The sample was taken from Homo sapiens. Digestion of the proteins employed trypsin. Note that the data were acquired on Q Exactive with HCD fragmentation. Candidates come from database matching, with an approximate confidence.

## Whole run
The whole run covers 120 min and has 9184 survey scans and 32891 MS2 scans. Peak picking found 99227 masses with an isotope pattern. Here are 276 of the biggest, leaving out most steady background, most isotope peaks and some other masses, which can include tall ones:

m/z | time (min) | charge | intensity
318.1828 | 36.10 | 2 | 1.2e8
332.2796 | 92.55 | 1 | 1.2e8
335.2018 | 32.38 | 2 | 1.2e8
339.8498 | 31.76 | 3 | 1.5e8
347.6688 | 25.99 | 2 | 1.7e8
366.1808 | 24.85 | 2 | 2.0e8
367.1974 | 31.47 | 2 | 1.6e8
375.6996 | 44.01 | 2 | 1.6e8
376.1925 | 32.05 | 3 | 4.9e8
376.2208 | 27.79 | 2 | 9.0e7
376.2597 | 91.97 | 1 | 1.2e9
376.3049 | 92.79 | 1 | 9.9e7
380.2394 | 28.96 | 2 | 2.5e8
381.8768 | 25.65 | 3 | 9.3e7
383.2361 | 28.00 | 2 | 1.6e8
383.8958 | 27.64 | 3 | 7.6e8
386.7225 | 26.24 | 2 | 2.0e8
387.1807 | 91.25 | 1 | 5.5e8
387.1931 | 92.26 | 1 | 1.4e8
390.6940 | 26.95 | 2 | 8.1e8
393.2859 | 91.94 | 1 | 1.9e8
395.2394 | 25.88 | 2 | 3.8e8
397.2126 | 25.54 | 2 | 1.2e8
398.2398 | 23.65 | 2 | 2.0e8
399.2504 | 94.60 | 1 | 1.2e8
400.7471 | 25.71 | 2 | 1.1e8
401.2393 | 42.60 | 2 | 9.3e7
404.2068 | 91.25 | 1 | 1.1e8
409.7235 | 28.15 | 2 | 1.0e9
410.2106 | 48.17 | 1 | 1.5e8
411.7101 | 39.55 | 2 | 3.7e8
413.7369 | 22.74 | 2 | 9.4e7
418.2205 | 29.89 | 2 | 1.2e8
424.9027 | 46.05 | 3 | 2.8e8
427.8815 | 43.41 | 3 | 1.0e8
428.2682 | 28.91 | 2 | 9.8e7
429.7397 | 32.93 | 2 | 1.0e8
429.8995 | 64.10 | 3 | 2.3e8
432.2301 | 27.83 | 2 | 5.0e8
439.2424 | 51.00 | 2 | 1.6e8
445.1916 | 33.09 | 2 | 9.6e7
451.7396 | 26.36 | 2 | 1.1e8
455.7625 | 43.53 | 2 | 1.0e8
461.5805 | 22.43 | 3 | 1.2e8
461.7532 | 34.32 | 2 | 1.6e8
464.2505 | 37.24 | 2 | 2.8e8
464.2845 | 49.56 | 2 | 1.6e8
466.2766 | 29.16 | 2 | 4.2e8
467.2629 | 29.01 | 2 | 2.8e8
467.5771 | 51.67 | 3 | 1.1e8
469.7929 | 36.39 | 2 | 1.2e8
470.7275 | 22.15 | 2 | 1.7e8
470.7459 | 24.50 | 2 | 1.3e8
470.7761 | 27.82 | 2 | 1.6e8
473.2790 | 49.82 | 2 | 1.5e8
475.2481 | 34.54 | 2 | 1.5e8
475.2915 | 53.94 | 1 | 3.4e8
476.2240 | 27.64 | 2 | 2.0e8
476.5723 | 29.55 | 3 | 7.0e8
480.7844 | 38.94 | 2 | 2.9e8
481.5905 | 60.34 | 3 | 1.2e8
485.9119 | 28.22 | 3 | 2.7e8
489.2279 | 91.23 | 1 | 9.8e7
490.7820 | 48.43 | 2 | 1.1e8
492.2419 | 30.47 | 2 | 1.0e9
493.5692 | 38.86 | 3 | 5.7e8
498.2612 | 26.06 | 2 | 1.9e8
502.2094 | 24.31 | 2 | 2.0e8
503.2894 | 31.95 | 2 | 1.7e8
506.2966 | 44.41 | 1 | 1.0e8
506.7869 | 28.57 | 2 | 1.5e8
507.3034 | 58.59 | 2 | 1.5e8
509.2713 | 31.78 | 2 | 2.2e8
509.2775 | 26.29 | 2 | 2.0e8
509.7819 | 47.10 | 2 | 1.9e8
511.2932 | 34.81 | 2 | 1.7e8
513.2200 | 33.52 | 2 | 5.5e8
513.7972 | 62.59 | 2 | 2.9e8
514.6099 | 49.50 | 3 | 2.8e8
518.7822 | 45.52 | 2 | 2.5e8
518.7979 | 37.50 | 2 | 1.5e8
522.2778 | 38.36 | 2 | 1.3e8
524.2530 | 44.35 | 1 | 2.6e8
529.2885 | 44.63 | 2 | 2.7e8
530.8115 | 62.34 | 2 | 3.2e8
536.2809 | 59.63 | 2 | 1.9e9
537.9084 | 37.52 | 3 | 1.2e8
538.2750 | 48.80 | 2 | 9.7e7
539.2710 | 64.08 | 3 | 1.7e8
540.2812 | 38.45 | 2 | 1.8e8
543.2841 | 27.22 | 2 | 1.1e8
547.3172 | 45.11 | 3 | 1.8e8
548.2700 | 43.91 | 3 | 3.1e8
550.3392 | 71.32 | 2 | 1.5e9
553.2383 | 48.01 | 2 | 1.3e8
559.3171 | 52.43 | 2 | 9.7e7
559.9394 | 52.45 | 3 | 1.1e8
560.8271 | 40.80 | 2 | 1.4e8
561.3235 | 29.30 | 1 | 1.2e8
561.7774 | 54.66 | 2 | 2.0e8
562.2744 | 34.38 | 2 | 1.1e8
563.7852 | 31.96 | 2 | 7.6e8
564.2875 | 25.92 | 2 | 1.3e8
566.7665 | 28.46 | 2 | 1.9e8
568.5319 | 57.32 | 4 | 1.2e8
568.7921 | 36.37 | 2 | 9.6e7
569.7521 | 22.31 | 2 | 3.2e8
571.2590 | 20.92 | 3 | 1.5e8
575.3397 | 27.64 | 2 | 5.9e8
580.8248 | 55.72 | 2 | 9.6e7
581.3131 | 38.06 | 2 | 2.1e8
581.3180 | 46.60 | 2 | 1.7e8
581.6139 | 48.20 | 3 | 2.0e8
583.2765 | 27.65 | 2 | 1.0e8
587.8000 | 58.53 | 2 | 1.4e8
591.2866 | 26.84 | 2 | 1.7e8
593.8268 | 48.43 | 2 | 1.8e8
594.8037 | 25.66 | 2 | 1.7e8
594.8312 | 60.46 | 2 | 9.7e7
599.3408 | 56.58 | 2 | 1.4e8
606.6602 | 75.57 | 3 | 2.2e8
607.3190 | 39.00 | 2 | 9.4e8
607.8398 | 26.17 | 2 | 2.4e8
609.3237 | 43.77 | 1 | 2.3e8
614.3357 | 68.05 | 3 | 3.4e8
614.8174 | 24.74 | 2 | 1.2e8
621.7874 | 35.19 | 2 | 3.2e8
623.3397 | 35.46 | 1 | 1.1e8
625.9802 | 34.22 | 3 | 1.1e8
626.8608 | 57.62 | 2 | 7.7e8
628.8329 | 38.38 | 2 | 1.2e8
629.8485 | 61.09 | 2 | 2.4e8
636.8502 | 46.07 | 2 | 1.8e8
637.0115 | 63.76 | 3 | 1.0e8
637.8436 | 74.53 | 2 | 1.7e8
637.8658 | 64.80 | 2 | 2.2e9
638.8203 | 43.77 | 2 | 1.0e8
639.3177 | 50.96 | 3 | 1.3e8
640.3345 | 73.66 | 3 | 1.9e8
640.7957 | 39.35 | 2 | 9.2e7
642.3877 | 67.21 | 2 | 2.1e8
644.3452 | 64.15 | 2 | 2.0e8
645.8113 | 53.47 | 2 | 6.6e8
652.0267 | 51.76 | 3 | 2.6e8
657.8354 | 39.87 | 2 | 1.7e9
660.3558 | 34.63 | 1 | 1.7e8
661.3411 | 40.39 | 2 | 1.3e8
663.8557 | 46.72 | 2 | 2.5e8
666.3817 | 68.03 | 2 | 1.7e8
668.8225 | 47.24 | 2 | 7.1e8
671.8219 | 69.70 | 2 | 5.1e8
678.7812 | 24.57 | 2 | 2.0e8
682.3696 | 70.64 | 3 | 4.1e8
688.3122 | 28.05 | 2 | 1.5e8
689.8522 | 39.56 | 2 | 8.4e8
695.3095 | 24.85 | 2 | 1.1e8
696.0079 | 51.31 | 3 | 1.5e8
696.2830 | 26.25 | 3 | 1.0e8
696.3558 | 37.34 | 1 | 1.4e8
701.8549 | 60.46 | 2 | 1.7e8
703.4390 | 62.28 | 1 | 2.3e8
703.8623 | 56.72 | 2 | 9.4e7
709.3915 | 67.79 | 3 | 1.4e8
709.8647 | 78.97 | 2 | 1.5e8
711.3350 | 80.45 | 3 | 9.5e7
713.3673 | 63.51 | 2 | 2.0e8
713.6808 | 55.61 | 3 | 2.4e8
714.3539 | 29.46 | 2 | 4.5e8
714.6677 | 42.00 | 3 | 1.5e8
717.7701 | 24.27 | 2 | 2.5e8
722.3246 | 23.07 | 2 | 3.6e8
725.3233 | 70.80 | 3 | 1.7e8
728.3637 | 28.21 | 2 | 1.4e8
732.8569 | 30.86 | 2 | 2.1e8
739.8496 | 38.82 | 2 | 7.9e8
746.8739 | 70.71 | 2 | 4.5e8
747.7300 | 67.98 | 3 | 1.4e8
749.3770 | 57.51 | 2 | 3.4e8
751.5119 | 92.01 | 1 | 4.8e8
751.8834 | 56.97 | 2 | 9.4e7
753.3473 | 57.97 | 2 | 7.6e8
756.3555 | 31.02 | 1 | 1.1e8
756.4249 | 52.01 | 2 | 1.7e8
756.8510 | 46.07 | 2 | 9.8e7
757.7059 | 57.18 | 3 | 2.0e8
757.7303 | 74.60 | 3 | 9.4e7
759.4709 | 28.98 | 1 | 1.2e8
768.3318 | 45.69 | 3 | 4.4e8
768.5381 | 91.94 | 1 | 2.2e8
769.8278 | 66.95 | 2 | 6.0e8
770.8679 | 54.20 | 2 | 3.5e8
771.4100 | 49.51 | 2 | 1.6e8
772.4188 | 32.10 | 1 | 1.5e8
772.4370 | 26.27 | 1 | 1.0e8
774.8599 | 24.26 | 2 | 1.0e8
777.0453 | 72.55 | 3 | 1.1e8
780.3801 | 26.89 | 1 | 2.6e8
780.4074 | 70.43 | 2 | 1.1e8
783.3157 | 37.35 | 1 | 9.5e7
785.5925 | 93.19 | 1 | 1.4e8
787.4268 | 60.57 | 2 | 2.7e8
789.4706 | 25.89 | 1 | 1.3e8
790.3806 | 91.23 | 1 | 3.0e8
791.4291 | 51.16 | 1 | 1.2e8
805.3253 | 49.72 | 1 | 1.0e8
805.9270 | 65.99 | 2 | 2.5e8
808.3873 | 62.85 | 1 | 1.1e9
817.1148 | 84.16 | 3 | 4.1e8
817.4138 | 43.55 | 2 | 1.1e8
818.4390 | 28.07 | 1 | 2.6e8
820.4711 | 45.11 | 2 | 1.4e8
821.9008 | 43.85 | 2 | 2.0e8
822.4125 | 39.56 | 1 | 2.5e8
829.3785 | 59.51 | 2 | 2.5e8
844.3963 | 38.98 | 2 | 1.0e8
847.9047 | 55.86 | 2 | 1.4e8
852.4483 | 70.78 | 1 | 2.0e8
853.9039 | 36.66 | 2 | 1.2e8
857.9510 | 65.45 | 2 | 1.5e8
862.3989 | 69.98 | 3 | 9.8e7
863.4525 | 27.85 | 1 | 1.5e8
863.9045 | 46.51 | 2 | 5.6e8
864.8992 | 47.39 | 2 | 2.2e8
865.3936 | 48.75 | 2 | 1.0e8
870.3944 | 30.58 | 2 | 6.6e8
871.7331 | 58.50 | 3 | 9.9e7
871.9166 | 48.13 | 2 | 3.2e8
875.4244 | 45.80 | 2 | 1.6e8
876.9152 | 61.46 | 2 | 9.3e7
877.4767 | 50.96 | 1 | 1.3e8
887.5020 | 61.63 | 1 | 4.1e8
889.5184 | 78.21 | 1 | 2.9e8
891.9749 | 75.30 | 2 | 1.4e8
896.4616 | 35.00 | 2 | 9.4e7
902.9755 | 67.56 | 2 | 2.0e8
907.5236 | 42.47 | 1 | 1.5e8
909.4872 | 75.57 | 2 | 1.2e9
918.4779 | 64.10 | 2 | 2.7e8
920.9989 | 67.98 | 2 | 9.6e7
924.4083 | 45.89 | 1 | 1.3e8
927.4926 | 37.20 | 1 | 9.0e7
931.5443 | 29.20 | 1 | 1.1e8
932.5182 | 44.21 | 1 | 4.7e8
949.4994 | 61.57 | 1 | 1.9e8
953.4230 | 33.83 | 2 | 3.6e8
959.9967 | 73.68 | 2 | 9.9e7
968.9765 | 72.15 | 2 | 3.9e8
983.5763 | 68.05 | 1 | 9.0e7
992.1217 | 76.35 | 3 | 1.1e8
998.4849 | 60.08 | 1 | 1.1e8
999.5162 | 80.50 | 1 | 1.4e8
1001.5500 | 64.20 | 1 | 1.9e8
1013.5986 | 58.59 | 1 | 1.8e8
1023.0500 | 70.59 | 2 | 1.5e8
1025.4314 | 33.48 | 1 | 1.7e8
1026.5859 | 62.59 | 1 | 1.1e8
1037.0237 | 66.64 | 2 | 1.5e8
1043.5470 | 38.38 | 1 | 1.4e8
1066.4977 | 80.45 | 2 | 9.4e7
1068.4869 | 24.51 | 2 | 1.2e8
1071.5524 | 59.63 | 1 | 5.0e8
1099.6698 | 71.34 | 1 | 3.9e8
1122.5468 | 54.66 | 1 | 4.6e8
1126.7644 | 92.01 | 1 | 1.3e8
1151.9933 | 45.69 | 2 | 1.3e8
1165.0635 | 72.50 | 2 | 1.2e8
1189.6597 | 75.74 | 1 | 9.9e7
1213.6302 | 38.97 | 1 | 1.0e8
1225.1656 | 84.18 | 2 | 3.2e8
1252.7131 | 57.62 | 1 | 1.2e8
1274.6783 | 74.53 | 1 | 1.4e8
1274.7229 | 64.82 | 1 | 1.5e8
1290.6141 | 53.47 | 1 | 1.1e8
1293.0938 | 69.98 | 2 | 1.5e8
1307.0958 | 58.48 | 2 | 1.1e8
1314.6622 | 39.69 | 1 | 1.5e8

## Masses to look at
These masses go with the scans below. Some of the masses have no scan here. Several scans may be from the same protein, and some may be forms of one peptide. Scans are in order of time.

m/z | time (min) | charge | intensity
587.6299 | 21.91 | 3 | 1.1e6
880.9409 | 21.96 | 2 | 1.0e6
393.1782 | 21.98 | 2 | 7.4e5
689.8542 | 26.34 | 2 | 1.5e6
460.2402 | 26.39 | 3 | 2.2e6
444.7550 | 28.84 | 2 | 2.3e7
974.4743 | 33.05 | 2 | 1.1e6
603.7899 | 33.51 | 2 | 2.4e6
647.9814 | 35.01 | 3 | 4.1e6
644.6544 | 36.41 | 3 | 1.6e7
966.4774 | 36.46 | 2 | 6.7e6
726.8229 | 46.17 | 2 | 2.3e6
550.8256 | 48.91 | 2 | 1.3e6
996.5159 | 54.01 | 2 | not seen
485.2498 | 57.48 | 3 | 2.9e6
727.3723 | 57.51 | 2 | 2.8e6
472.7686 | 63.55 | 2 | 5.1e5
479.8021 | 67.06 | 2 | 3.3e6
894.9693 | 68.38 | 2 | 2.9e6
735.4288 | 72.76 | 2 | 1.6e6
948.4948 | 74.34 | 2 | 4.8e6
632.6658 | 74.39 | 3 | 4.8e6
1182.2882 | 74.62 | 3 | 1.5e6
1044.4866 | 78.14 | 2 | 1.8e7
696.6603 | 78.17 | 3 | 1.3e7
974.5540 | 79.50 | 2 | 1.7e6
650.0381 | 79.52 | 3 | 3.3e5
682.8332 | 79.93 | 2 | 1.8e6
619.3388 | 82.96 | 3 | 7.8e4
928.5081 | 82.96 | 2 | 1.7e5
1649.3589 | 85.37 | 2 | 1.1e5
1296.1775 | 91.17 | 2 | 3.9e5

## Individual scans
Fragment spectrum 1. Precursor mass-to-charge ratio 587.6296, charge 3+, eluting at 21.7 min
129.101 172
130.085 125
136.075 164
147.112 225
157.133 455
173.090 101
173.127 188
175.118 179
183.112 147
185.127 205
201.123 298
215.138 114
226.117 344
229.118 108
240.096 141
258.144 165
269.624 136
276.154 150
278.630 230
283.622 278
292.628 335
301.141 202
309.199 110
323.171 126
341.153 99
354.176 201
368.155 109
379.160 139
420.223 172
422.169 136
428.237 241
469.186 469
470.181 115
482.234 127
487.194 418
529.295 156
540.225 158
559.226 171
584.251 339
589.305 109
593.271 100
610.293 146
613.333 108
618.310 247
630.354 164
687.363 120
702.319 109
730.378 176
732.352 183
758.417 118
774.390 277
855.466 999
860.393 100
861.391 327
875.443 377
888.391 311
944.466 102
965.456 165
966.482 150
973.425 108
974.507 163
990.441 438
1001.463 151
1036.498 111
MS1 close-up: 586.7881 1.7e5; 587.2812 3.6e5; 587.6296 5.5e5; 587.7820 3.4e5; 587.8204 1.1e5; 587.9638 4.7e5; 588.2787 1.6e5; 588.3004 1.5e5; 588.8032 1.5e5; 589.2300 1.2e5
Explained peaks: y1 147.112, y5 630.354, y6 758.417, y7 855.466, y7^2 428.237, b2 226.117, b4 487.194, b5 584.251, y1-H2O 129.101, y1-NH3 130.085, y5-NH3 613.333, y8-NH3 966.482, b4-H2O 469.186, b8-H2O 888.391, internal PPQ 323.171, internal QPQ 354.176, internal PPPQ 420.223, internal QPQQ 482.234, internal PQQQQ 610.293
Candidate peptides:
1. QPC(cam)TPPPQPQQQQVK, fairly confident
From: Cornifin-A (SPRR1A, P35321)

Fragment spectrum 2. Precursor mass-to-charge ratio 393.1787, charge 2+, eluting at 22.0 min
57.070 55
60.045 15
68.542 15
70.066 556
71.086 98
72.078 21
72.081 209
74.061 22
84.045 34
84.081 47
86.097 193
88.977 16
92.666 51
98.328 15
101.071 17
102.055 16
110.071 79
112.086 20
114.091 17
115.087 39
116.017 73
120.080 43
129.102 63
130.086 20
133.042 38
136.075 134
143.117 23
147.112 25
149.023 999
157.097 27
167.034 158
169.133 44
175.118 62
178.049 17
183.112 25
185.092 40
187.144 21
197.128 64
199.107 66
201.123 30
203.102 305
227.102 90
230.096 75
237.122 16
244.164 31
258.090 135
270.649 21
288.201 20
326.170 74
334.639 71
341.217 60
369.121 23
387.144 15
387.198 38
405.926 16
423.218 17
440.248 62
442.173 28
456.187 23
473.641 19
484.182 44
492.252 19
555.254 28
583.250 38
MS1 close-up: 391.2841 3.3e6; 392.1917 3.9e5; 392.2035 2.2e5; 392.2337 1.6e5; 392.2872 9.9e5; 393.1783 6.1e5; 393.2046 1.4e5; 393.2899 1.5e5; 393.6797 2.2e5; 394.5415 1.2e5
Explained peaks: none made
Candidate peptides: none found

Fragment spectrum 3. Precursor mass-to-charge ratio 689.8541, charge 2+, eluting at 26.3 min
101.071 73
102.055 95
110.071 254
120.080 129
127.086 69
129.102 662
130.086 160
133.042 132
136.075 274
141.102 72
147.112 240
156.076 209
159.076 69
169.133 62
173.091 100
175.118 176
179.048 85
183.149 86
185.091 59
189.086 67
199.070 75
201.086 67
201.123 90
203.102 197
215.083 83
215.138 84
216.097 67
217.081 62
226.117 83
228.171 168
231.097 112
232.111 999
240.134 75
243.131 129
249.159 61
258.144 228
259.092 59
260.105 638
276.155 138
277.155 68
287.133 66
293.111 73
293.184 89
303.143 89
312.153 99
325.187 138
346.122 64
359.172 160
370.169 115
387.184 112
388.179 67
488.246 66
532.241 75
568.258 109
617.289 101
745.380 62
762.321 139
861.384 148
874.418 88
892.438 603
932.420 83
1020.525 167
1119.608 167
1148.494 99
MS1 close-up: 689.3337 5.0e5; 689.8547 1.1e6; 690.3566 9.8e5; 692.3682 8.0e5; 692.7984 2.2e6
Explained peaks: y1 147.112, y2 276.155, y4 568.258, y7 892.438, y8 1020.525, y9 1119.608, b2 260.105, b3 359.172, y1-H2O 129.102, y1-NH3 130.086, y2-H2O 258.144, y3-H2O 387.184, y7-H2O 874.418, a1 133.042, a2 232.111, internal VK 228.171, internal EE-CO 231.097, internal EE 259.092, internal YE 293.111, internal PLN 325.187, internal PLNY 488.246, internal PLNYE 617.289, imm(E) 102.055, imm(Y) 136.075
Candidate peptides:
1. C(cam)VVKPLNYEEK, confident
From: Desmocollin-2 (DSC2, Q02487)

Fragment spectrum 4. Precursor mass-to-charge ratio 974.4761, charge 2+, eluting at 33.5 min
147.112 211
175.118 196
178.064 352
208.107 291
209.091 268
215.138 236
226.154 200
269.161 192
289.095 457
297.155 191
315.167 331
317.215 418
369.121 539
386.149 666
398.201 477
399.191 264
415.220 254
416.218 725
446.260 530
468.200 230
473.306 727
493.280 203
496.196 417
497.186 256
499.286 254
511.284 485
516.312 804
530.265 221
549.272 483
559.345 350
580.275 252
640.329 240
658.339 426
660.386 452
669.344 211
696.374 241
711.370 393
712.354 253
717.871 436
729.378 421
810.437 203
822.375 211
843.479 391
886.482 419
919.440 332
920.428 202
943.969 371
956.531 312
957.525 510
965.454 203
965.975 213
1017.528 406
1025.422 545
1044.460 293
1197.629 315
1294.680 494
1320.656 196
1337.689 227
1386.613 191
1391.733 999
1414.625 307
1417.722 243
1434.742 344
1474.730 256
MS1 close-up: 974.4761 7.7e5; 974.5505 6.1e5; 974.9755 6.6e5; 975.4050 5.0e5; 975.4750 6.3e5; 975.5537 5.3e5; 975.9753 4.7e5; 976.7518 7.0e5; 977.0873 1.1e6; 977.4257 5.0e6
Explained peaks: y1 147.112, y4 516.312, y7 886.482, y11 1337.689, y11^2 669.344, y12 1434.742, y12^2 717.871, b3 386.149, y4-NH3 499.286, y11-NH3 1320.656, y12-NH3 1417.722, b2-H2O 208.107, b2-NH3 209.091, b3-NH3 369.121, b4-H2O 496.196, b4-NH3 497.186, b9-H2O 1044.460, b12-H2O 1414.625, precursor-H2O^2 965.454, precursor-NH3^2 965.975
Candidate peptides:
1. QPC(cam)QPPPQEPC(cam)IPK(carb)TK, tentative
From: Cornifin-A (SPRR1A, P35321) (or a close relative), if the peptide is right

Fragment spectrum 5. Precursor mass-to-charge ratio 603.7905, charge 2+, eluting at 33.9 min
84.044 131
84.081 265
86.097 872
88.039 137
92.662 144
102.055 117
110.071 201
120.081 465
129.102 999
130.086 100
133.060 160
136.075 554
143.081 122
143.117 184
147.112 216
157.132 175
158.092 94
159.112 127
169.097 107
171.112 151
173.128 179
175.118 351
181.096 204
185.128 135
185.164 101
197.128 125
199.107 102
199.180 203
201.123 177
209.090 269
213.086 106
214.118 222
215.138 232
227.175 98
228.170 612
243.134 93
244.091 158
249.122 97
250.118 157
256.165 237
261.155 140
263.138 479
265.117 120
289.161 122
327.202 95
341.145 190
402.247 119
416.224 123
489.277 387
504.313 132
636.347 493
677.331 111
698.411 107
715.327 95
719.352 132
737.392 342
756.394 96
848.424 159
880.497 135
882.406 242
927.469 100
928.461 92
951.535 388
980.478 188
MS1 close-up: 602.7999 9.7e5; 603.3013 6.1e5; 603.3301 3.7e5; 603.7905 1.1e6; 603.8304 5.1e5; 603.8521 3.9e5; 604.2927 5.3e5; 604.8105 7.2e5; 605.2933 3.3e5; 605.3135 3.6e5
Explained peaks: y1 175.118, y2 289.161, y3 402.247, y4 489.277, y5 636.347, y6 737.392, y8 980.478, y1-NH3 158.092, y7-NH3 848.424, b2-H2O 209.090, a1 102.055, a2 199.107, internal PDQ 341.145, imm(E-H2O) 84.044, imm(L/I) 86.097, imm(D) 88.039, imm(F) 120.081
Candidate peptides:
1. EPDQTFSLNR, confident
From: PITH domain-containing protein 1 (PITHD1, Q9GZP4)

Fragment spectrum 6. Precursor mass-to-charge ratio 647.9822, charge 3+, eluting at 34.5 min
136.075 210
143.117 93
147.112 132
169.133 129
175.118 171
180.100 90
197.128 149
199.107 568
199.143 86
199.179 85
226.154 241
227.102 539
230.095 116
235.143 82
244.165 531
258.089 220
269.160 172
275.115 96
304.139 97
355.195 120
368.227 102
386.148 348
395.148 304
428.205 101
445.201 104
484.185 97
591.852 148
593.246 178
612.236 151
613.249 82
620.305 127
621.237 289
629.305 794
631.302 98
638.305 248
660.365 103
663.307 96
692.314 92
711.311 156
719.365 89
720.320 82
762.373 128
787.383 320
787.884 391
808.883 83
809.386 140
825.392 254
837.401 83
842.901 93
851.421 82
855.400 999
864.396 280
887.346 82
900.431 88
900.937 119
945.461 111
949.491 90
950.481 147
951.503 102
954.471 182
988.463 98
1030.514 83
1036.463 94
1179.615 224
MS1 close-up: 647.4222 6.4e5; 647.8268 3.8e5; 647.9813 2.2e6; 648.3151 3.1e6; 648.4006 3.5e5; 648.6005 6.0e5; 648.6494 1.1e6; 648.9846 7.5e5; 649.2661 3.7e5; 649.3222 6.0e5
Explained peaks: y1 147.112, y2 244.165, y5 629.305, y7 855.400, y7^2 428.205, y8 954.471, y13^2 808.883, b2 197.128, b8 988.463, y2-H2O 226.154, y3-NH3 355.195, y14-H2O^2 864.396, a2 169.133, internal PK(carb)V 368.227, internal PC(cam)Q 386.148, internal PC(cam)H 395.148, internal PEPC(cam) 484.185, internal PC(cam)HPK(carb)V 762.373, y13^2 iso1 809.386
Candidate peptides:
1. VPEPC(cam)HPK(carb)VPEPC(cam)QPK, tentative
2. (carb)-VPEPC(cam)HPKVPEPC(cam)QPK, doubtful
Too few site-determining ions to place the modification firmly.
From: Cornifin-A (SPRR1A, P35321) (or a close relative), if the peptide is right

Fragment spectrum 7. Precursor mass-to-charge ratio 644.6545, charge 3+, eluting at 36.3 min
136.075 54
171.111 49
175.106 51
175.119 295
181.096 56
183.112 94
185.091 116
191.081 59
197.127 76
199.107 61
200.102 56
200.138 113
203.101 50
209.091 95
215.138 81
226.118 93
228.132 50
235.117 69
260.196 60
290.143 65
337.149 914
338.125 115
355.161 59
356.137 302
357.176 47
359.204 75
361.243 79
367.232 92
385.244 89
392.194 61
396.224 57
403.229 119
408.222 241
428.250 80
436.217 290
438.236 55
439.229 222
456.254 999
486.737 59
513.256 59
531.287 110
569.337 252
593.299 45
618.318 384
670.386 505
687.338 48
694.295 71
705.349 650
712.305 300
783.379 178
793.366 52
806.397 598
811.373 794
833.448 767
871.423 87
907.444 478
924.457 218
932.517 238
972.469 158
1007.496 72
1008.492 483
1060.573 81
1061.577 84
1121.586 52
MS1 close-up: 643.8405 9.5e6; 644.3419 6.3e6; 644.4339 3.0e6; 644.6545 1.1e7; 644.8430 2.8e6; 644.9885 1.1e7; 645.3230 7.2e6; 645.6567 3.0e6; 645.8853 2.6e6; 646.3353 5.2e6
Explained peaks: y1 175.119, y2 290.143, y3 403.229, y4 531.287, y5 618.318, y6 705.349, y7 806.397, y8 907.444, y9 1008.492, b3 356.137, b7 712.305, b8 811.373, b9 924.457, b10^2 513.256, y6-H2O 687.338, b3-H2O 338.125, b7-H2O 694.295, b8-H2O 793.366, b10-H2O 1007.496, a8 783.379, internal PT-CO 171.111, internal TT-CO 175.106, internal PT-H2O 181.096, internal TT-H2O 185.091, internal IT-H2O 197.127, internal PT 199.107, internal TT 203.101, internal IT 215.138, internal HP 235.117, internal QLD 357.176
Candidate peptides:
1. SMHPTTGVITTTSSQLDR, confident
From: Desmocollin-2 (DSC2, Q02487)

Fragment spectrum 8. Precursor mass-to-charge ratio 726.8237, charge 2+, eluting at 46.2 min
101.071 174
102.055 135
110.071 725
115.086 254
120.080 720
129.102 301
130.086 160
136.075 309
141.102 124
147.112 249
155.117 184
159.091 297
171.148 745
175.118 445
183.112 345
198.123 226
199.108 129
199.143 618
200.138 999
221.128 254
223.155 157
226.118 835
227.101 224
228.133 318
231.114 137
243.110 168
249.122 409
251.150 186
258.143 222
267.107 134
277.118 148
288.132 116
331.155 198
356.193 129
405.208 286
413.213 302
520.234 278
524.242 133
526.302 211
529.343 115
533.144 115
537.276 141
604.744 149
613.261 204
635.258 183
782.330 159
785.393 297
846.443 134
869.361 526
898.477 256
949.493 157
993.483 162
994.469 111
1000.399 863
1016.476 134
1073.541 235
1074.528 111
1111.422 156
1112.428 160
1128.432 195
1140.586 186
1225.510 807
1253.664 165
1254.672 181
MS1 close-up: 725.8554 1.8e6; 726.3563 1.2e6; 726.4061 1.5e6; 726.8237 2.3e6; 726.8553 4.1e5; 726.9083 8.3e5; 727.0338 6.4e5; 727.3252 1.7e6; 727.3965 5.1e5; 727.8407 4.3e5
Explained peaks: y1 175.118, y3 405.208, y4 520.234, y5 635.258, y6 782.330, y7 869.361, y8 1000.399, y10 1225.510, y10^2 613.261, b2 228.133, y9-NH3 1111.422, y10-NH3^2 604.744, a2 200.138, imm(Q) 101.071, imm(E) 102.055, imm(F) 120.080, y9-NH3 iso1 1112.428
Candidate peptides:
1. NIPQMSFDDTER, confident
From: PITH domain-containing protein 1 (PITHD1, Q9GZP4)

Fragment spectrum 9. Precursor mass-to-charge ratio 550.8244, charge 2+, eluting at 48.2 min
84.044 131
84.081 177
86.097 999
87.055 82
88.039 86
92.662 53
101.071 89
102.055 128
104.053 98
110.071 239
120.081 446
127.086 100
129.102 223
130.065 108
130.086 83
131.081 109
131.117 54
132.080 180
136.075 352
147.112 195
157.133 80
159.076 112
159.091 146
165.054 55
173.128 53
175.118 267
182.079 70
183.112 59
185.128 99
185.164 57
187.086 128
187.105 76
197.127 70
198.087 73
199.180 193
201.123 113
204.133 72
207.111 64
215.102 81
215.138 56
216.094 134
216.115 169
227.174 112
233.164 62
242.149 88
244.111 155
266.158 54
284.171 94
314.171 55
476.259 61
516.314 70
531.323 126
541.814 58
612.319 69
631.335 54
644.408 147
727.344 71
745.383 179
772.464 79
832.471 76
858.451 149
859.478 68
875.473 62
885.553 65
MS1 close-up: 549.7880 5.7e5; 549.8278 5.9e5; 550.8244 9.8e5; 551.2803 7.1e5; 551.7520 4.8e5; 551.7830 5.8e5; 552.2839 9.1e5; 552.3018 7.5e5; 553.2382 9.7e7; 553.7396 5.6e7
Explained peaks: y1 175.118, y5 531.323, y6 644.408, y7 772.464, y8 885.553, b2-H2O 198.087, a1 101.071, precursor-H2O^2 541.814, imm(Q-NH3) 84.044, imm(L/I) 86.097
Candidate peptides:
1. QSLQLSIGVR, fairly confident
From: Desmoglein-1 (DSG1, Q02413), a common contaminant

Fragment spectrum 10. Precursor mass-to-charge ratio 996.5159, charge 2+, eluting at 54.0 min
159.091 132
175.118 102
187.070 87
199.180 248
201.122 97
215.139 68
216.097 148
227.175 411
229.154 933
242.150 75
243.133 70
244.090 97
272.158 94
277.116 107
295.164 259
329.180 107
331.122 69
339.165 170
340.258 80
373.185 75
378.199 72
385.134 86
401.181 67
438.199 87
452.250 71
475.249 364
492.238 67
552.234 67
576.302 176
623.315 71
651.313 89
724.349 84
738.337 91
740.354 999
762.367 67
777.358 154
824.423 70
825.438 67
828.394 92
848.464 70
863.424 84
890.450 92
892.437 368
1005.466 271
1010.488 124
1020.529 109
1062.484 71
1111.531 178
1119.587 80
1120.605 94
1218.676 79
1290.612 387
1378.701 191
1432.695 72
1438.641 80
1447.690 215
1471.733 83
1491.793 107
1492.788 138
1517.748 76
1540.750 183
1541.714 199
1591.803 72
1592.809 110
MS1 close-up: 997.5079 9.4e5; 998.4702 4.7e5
Relative to scan 3, this peptide measures about 613.32 Da heavier. Recurring here: that scan's y7, y8 and y9.
Explained peaks: y7 892.437, y8 1020.529, y9 1119.587, y10 1218.676, y11 1378.701, y12 1491.793, b2 216.097, b4-NH3 385.134, y12 iso1 1492.788
Candidate peptides:
1. TNEGVLC(cam)VVKPLNYEEK, fairly confident
From: Desmocollin-2 (DSC2, Q02487)

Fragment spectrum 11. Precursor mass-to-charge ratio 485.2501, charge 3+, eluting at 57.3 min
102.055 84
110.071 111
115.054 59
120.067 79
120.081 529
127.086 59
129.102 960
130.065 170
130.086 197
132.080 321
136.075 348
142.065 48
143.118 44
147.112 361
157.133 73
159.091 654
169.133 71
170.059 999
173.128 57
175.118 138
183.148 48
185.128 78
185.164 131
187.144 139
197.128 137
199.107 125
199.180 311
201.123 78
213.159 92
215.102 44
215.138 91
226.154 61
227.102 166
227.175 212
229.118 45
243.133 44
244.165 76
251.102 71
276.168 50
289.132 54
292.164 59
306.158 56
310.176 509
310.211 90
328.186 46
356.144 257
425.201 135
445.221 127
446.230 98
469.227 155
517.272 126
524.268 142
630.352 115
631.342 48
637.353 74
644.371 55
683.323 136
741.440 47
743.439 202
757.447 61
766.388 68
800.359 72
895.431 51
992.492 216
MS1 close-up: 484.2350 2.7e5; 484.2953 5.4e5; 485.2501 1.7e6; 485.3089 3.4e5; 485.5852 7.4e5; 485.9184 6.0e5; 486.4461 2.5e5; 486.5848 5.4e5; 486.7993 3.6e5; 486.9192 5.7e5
Explained peaks: y1 147.112, y2 310.176, y3 425.201, y4 524.268, y5 637.353, y6 766.388, y7 895.431, y8 992.492, y1-H2O 129.102, y1-NH3 130.086, y2-H2O 292.164, b3-NH3 445.221, b6-NH3 800.359, a2 306.158, internal LVD 328.186, internal PEE 356.144, internal PEEL 469.227, internal PEELVD 683.323, imm(E) 102.055, imm(F) 120.081, imm(Y) 136.075, imm(W) 159.091
Candidate peptides:
1. WFKPEELVDYK, confident
From: Nucleoside diphosphate kinase B (NME2, P22392)

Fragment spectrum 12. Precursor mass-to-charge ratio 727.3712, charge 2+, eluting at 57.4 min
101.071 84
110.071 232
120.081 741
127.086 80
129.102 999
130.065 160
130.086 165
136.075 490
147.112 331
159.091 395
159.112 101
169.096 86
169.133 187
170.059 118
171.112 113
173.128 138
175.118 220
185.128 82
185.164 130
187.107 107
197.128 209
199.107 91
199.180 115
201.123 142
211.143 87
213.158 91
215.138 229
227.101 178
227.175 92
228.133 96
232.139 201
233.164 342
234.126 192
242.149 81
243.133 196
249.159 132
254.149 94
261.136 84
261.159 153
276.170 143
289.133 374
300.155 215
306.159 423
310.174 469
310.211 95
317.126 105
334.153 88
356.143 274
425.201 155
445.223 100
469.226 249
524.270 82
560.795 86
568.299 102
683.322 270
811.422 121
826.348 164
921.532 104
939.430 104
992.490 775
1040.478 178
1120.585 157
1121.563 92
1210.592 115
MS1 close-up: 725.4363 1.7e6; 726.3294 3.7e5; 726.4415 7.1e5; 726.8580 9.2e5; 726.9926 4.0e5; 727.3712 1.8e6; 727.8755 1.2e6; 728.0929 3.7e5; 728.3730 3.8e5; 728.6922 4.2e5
The same neutral mass as scan 11, in a different charge state and at about the same time. Shared peaks include that scan's y1, y2, y3, y4 and y8.
Explained peaks: y1 147.112, y2 310.174, y3 425.201, y4 524.270, y8 992.490, y9 1120.585, y9^2 560.795, b2 334.153, y1-H2O 129.102, y1-NH3 130.086, b3-NH3 445.223, a2 306.159, internal PEE 356.143, internal PEEL 469.226, internal PEELV 568.299, internal PEELVD 683.322, imm(F) 120.081, imm(Y) 136.075, imm(W) 159.091
Candidate peptides:
1. WFKPEELVDYK, confident
From: Nucleoside diphosphate kinase B (NME2, P22392)

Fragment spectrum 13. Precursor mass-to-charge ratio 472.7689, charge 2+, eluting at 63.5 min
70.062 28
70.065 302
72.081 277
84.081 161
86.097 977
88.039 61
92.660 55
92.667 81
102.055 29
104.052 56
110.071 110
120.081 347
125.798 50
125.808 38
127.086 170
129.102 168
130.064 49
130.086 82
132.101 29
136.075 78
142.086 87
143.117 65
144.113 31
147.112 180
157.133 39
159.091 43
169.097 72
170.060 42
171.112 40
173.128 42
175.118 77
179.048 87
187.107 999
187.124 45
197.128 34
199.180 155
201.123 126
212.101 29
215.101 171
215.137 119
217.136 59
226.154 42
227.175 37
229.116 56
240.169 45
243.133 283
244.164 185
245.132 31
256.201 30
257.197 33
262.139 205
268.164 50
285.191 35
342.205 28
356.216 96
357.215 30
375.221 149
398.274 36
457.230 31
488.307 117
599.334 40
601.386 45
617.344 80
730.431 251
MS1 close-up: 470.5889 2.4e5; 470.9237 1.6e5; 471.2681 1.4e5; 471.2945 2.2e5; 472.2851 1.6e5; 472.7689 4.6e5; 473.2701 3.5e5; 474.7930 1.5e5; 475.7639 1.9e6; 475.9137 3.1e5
Explained peaks: y1 147.112, y2 262.139, y3 375.221, y4 488.307, y5 617.344, y6 730.431, b2 215.101, b4 457.230, y1-H2O 129.102, y1-NH3 130.086, y3-H2O 357.215, y5-H2O 599.334, a1 88.039, a2 187.107, internal LL-CO 199.180, internal LD-CO 201.123, internal LE-CO 215.137, internal LL 227.175, internal LD 229.116, internal LE 243.133, internal LEL 356.216, imm(V) 72.081, imm(K-NH3) 84.081, imm(L/I) 86.097, imm(E) 102.055
Candidate peptides:
1. DVLELLDK, confident
From: 14-3-3 protein beta/alpha (YWHAB, P31946)

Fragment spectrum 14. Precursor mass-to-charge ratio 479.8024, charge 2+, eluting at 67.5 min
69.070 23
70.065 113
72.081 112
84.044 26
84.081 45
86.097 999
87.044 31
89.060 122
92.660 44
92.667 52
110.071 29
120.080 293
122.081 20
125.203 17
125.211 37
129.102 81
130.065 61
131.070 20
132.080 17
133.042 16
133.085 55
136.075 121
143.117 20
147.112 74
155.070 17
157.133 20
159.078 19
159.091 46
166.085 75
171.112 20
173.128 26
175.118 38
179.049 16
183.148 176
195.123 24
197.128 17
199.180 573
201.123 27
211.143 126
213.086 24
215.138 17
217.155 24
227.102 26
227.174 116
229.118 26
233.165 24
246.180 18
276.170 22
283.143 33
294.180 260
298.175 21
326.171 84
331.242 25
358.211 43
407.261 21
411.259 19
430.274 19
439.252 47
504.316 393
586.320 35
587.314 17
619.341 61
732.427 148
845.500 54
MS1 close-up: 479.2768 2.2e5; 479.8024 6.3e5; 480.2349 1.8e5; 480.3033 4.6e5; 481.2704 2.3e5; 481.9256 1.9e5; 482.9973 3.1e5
Explained peaks: y1 147.112, y2 294.180, y3 407.261, y4 504.316, y5 619.341, y6 732.427, b2 227.174, y1-H2O 129.102, y2-H2O 276.170, a2 199.180, internal PI-CO 183.148, internal LD-CO 201.123, internal PI 211.143, internal DP 213.086, internal LD 229.118, internal LDP 326.171, internal PIF 358.211, internal ILDP 439.252, imm(P) 70.065, imm(K-NH3) 84.081, imm(L/I) 86.097, imm(F) 120.080
Candidate peptides:
1. LILDPIFK, confident
From: Elongation factor 2 (EEF2, P13639)

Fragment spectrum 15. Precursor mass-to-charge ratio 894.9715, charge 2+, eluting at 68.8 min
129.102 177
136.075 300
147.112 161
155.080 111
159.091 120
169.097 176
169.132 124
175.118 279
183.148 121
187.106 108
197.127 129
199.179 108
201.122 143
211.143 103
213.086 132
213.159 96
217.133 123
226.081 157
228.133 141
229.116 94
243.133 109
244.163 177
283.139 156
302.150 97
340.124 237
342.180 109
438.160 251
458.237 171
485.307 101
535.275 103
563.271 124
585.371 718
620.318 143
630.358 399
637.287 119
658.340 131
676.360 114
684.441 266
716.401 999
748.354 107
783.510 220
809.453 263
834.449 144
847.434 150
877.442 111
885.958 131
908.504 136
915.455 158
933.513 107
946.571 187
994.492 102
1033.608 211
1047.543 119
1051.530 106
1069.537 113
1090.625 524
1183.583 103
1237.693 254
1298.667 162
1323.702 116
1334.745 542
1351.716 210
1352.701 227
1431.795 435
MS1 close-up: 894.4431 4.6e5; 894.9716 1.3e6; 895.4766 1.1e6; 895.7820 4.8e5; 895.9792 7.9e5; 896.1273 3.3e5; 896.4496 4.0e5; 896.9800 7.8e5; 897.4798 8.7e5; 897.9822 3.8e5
Explained peaks: y1 175.118, y5 585.371, y6 684.441, y7 783.510, y8 946.571, y9 1033.608, y10 1090.625, y11 1237.693, y12 1334.745, y13 1431.795, y13^2 716.401, b2-NH3 226.081, b3-H2O 340.124, b4-NH3 438.160, precursor-H2O^2 885.958, internal VP-CO 169.132, internal PI-CO 183.148, internal VP 197.127, internal TV 201.122, internal PI 211.143, internal DP 213.086, internal PFG 302.150, internal PPF 342.180, imm(Y) 136.075
Candidate peptides:
1. QNDPPFGSYVVPITVR, confident
From: Desmocollin-2 (DSC2, Q02487)

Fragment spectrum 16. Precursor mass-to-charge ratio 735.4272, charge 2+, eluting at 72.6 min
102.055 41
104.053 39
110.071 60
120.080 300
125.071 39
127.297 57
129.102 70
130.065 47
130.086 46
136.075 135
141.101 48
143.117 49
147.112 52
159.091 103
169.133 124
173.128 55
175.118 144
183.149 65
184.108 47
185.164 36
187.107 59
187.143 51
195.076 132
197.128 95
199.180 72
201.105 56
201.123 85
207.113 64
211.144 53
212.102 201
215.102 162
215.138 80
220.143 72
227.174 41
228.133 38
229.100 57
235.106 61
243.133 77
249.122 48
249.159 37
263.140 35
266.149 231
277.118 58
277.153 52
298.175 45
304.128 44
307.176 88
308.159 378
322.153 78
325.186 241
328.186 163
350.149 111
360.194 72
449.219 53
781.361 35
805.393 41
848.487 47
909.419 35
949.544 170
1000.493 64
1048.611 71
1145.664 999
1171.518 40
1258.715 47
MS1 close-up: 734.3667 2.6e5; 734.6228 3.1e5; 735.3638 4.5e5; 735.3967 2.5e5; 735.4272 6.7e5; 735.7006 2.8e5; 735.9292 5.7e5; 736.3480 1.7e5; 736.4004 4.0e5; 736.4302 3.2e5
Explained peaks: y1 175.118, y8 949.544, y9 1048.611, y10 1145.664, b2 212.102, b3 325.186, b2-NH3 195.076, b3-H2O 307.176, b3-NH3 308.159, a2 184.108, internal PV-CO 169.133, internal VT-CO 173.128, internal PL-CO 183.149, internal TL-CO 187.143, internal PV 197.128, internal VT 201.123, internal PL 211.144, internal TL 215.138, internal PVT 298.175, imm(F) 120.080
Candidate peptides:
1. NPLPVTLTNVVFR, confident
From: Protein-glutamine gamma-glutamyltransferase K (TGM1, P22735)

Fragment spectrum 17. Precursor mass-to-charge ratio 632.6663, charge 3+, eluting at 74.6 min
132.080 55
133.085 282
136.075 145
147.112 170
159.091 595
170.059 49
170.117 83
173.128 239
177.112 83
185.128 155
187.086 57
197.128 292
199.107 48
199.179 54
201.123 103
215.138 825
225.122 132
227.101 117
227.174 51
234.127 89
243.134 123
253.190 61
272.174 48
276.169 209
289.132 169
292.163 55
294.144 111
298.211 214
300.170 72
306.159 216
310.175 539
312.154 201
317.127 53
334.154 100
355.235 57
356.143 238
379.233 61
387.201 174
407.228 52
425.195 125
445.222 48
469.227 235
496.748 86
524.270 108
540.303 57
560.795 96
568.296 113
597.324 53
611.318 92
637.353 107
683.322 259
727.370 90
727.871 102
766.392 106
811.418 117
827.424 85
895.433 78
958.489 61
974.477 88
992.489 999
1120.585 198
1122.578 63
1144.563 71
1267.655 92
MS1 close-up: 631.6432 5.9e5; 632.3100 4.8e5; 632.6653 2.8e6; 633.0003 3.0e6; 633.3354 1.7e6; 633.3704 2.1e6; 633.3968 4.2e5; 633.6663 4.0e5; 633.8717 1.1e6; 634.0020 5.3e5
Relative to scan 11, the neutral mass is about 442.25 Da heavier. Recurring here: that scan's y1, y2, y4, y5, y6, y7 and y8.
Explained peaks: y1 147.112, y2 310.175, y4 524.270, y5 637.353, y6 766.392, y7 895.433, y8 992.489, y8^2 496.748, y9 1120.585, y9^2 560.795, y10 1267.655, y11^2 727.370, y13^2 827.424, b2 243.134, y2-H2O 292.163, y8-H2O 974.477, b2-H2O 225.122, b3-H2O 312.154, b5-H2O 611.318, b12-NH3^2 727.871, a2 215.138, internal IS-CO 173.128, internal PE-CO 199.107, internal IS 201.123, internal PE 227.101, internal LW-CO 272.174, internal FK 276.169, internal LW 300.170, internal WF-CO 306.159, internal WF 334.154, internal PEE 356.143, internal SLW 387.201, internal PEEL 469.227, internal PEELV 568.296, internal PEELVD 683.322, imm(Y) 136.075, imm(W) 159.091
Candidate peptides:
1. EISLWFKPEELVDYK, confident
From: Nucleoside diphosphate kinase B (NME2, P22392)

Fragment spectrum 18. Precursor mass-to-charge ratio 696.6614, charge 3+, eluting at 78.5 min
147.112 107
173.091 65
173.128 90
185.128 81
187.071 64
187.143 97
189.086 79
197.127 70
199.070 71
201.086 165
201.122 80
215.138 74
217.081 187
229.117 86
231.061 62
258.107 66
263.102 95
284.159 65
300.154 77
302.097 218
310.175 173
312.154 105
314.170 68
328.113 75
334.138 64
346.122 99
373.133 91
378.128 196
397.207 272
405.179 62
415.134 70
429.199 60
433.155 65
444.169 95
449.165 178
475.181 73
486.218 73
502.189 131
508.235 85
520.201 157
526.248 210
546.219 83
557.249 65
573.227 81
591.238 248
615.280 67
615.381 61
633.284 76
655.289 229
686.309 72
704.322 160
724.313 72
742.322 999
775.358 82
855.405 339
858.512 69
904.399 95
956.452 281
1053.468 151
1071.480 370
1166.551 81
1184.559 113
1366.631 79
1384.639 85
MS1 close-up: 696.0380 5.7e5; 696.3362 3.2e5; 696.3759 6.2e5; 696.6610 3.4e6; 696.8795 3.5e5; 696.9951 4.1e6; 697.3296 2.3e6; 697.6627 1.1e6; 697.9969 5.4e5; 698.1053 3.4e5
Explained peaks: y1 147.112, y2 310.175, y3 397.207, y4 526.248, y5 655.289, y6 742.322, y7 855.405, y8 956.452, y9 1071.480, y10 1184.559, y12 1384.639, b4 405.179, b5 520.201, b6 591.238, b7 704.322, b8 775.358, b9 904.399, y4-H2O 508.235, y6-H2O 724.313, y9-H2O 1053.468, y10-H2O 1166.551, y12-H2O 1366.631, b5-H2O 502.189, b6-H2O 573.227, b7-H2O 686.309, internal AE-CO 173.091, internal LS-CO 173.128, internal AI 185.128, internal DA 187.071, internal TL-CO 187.143, internal DT-CO 189.086, internal TL-H2O 197.127, internal DT-H2O 199.070, internal AE 201.086, internal LS 201.122, internal TL 215.138, internal DT 217.081, internal LD 229.117, internal DD 231.061, internal FD 263.102, internal DAI 300.154, internal DDA 302.097, internal IAE 314.170, internal SEE-H2O 328.113, internal AFD 334.138, internal SEE 346.122, internal FDD 378.128, internal AELD 429.199, internal SEES 433.155, internal AFDD 449.165
Candidate peptides:
1. AAFDDAIAELDTLSEESYK, confident
From: 14-3-3 protein epsilon (YWHAE, P62258)

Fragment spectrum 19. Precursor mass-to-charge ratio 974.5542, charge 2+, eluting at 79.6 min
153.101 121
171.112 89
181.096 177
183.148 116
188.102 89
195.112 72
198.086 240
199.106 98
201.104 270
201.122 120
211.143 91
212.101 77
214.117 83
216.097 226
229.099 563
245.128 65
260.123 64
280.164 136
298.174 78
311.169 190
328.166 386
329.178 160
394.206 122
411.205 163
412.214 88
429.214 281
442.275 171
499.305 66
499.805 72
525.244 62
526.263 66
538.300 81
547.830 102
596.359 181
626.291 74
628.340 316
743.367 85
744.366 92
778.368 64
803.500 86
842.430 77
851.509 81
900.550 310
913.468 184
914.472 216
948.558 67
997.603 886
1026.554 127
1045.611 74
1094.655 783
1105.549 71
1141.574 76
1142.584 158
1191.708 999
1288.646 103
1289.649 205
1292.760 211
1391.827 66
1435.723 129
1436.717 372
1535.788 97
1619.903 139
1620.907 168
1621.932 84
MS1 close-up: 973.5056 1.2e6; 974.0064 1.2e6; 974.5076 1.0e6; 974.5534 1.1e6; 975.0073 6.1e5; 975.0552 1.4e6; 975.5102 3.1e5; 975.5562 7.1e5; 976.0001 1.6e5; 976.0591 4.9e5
Explained peaks: y7 803.500, y8 900.550, y9 997.603, y9^2 499.305, y10 1094.655, y10^2 547.830, y11 1191.708, y11^2 596.359, y12 1292.760, y13 1391.827, y15 1619.903, b2 216.097, b3 329.178, b2-H2O 198.086, b3-H2O 311.169, a2 188.102, internal TP-CO 171.112, internal TP-H2O 181.096, internal IP-CO 183.148, internal PP 195.112, internal TP 199.106, internal PM-CO 201.104, internal VT 201.122, internal IP 211.143, internal PM 229.099, internal VTP-H2O 280.164, internal VTP 298.174, internal PMV 328.166, internal PMVT 429.214, internal PMVTP 526.263, internal PPPVF 538.300, y9^2 iso1 499.805, y15 iso1 1620.907
Candidate peptides:
1. NTIPMVTPPPPPVFSLLK, confident
From: Calcium-activated chloride channel regulator 4 (CLCA4, Q14CN2)
Probably co-isolated: VNPTVFFDIAVDGEPLGR (2+, m/z 973.51): b2 214.117, b4 412.214, y4 442.275, y6 628.340, y7 743.367, y8 842.430, y9 913.468, y10 1026.554, y11 1141.574, y12 1288.646, y13 1435.723

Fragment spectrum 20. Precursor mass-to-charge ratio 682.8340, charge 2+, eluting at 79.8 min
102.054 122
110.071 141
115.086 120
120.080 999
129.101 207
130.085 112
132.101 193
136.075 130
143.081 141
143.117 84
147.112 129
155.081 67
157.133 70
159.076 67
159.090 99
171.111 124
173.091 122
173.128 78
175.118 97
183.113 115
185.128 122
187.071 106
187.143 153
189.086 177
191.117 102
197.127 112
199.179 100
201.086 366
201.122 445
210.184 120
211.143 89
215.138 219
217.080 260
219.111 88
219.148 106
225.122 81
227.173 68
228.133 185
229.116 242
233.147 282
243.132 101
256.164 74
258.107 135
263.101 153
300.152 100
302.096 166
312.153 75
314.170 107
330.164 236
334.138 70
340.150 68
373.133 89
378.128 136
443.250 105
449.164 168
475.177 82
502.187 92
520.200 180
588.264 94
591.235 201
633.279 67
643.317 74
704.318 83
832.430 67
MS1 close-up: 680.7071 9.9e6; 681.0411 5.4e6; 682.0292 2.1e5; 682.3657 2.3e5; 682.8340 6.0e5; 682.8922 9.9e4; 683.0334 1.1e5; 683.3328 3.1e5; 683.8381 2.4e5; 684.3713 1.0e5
Against scan 18, the neutral mass is about 723.31 Da lighter. Recurring here: scan 18's b5, b6 and b7. Moved by the same mass: that scan's y7 to 132.101 (y1 here), y8 to 233.147 (y2 here).
Explained peaks: y1 132.101, y2 233.147, b2 143.081, b5 520.200, b6 591.235, b7 704.318, y2-H2O 215.138, y3-H2O 330.164, y4-H2O 443.250, b5-H2O 502.187, a2 115.086, internal AIA 256.164, internal DAI 300.152, internal DDA 302.096, internal IAE 314.170, internal AFD 334.138, internal FDD 378.128, internal AFDD 449.164, imm(E) 102.054, imm(F) 120.080
Candidate peptides:
1. AAFDDAIAELDTL, confident
From: 14-3-3 protein epsilon (YWHAE, P62258)

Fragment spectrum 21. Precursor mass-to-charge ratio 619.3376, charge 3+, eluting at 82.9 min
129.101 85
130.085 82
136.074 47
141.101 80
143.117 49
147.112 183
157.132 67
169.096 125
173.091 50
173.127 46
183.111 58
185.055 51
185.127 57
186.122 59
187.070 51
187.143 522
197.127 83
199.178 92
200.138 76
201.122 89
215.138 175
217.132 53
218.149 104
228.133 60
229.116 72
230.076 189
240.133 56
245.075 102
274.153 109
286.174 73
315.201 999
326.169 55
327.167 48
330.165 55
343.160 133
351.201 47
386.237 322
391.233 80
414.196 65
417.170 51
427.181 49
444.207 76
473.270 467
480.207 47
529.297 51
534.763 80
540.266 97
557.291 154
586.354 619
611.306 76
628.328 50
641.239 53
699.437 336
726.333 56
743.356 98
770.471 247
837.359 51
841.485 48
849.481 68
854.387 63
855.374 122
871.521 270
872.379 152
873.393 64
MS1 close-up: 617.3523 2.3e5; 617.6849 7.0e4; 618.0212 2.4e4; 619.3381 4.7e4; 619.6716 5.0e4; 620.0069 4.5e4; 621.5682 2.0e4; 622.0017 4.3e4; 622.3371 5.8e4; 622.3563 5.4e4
Explained peaks: y1 147.112, y2 218.149, y3 315.201, y4 386.237, y5 473.270, y6 586.354, y7 699.437, y8 770.471, y9 871.521, b2 215.138, b3 330.165, b4 444.207, b5 557.291, b6 628.328, b7 743.356, y1-H2O 129.101, y1-NH3 130.085, y2-H2O 200.138, y2-NH3 201.122, y5-H2O^2 228.133, b2-H2O 197.127, b4-NH3 427.181, b5-NH3 540.266, b6-NH3 611.306, b7-NH3 726.333, b8-H2O 854.387, b8-NH3 855.374, a2 187.143, a5 529.297, internal AP-CO 141.101, internal LA-CO 157.132, internal AP 169.096, internal TA 173.091, internal LA 185.127, internal AD 187.070, internal LD 229.116, internal DN 230.076, internal APA 240.133, internal DE 245.075, internal LTA 286.174, internal SAPA 327.167, internal LDN 343.160, internal DNLA 414.196
Candidate peptides:
1. TLDNLADELTAILSAPAK, confident
From: Guanylate-binding protein 6 (GBP6, Q6ZN66)

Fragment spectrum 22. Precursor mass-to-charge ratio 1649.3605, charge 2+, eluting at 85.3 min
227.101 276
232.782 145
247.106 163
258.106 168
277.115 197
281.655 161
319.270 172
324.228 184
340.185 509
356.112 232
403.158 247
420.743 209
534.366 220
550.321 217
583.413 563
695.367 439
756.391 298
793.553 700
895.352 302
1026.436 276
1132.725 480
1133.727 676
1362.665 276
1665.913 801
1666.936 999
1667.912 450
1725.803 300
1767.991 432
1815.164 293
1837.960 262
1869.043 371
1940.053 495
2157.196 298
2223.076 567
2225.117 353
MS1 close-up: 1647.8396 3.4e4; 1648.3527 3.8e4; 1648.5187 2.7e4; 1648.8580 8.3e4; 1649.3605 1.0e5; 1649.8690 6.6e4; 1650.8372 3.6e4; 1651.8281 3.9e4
Explained peaks: y5 583.413, y7 793.553, y10 1132.725, y15 1665.913, y20 2157.196, b2 258.106, b8 1026.436, b3-H2O 403.158, b7-H2O 895.352, internal LPL 324.228, internal PEL 340.185, internal PELPL 550.321, y10 iso1 1133.727
Candidate peptides:
1. EQYESFEIIAFATTPDGYTPELPLPLIIK selected as M+2, fairly confident
From: Desmocollin-2 (DSC2, Q02487)

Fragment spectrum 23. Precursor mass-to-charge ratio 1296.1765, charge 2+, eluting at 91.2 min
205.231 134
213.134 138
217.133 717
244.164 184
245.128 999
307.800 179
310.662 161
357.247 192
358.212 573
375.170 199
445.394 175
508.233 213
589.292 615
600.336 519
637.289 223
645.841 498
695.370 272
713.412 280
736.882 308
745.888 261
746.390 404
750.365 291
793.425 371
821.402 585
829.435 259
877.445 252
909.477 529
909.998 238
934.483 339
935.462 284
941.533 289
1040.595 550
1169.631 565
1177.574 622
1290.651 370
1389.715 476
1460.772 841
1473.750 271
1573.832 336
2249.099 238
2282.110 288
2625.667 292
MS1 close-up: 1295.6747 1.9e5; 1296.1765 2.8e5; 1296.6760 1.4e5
Explained peaks: y3 357.247, y6 600.336, y7 713.412, y9 941.533, y10 1040.595, y11 1169.631, y13 1460.772, y14 1573.832, y16^2 909.477, internal PFI 358.212
Candidate peptides:
1. WFPAGSKPFIYQEVIDLGGEPIK, fairly confident
From: Alpha-amylase 2B (AMY2B, P19961) (or a close relative)

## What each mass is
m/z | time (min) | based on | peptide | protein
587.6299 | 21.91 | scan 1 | QPC(cam)TPPPQPQQQQVK | SPRR1A
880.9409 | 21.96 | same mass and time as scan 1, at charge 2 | QPC(cam)TPPPQPQQQQVK | SPRR1A
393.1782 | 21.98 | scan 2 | unassigned | -
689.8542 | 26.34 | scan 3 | C(cam)VVKPLNYEEK | DSC2
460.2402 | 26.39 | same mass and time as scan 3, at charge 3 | C(cam)VVKPLNYEEK | DSC2
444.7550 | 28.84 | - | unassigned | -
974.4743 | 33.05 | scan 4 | QPC(cam)QPPPQEPC(cam)IPK(carb)TK (only a guess) | SPRR1A (or a close relative), if the peptide is right
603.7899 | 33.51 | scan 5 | EPDQTFSLNR | PITHD1
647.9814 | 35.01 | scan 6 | VPEPC(cam)HPK(carb)VPEPC(cam)QPK (only a guess) | SPRR1A (or a close relative), if the peptide is right
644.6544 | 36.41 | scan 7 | SMHPTTGVITTTSSQLDR | DSC2
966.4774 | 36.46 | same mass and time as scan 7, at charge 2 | SMHPTTGVITTTSSQLDR | DSC2
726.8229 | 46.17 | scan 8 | NIPQMSFDDTER | PITHD1
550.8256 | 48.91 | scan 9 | QSLQLSIGVR | DSG1, a contaminant
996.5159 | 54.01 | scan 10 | TNEGVLC(cam)VVKPLNYEEK | DSC2
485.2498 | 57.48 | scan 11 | WFKPEELVDYK | NME2
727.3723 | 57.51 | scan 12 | WFKPEELVDYK | NME2
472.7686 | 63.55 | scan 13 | DVLELLDK | YWHAB
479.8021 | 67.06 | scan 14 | LILDPIFK | EEF2
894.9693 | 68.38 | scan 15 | QNDPPFGSYVVPITVR | DSC2
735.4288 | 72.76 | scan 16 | NPLPVTLTNVVFR | TGM1
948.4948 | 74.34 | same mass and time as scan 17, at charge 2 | EISLWFKPEELVDYK | NME2
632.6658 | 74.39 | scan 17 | EISLWFKPEELVDYK | NME2
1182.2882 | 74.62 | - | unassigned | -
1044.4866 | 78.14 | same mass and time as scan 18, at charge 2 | AAFDDAIAELDTLSEESYK | YWHAE
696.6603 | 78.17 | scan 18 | AAFDDAIAELDTLSEESYK | YWHAE
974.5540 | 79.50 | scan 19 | NTIPMVTPPPPPVFSLLK | CLCA4
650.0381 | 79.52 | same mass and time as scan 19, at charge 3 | NTIPMVTPPPPPVFSLLK | CLCA4
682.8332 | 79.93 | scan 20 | AAFDDAIAELDTL | YWHAE
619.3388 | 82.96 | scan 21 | TLDNLADELTAILSAPAK | GBP6
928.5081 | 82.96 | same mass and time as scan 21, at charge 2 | TLDNLADELTAILSAPAK | GBP6
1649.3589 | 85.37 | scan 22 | EQYESFEIIAFATTPDGYTPELPLPLIIK selected as M+2 | DSC2
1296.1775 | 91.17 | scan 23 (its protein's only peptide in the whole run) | WFPAGSKPFIYQEVIDLGGEPIK | AMY2B (or a close relative) (rests on one peptide)

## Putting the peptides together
- Scans 3, 7, 10, 15 and 22: 5 peptides of Desmocollin-2 (DSC2, Q02487). These scans cover residues 204-232, 296-313, 412-428 and 638-653 of its 901 residues.
- Scans 5 and 8: 2 peptides of PITH domain-containing protein 1 (PITHD1, Q9GZP4). These scans cover residues 110-131 of its 211 residues.
- Scans 11, 12 and 17: 2 peptides of Nucleoside diphosphate kinase B (NME2, P22392). These scans cover residues 129-143 of its 152 residues.
- Scans 18 and 20: 2 peptides of 14-3-3 protein epsilon (YWHAE, P62258). These scans cover residues 197-215 of its 255 residues.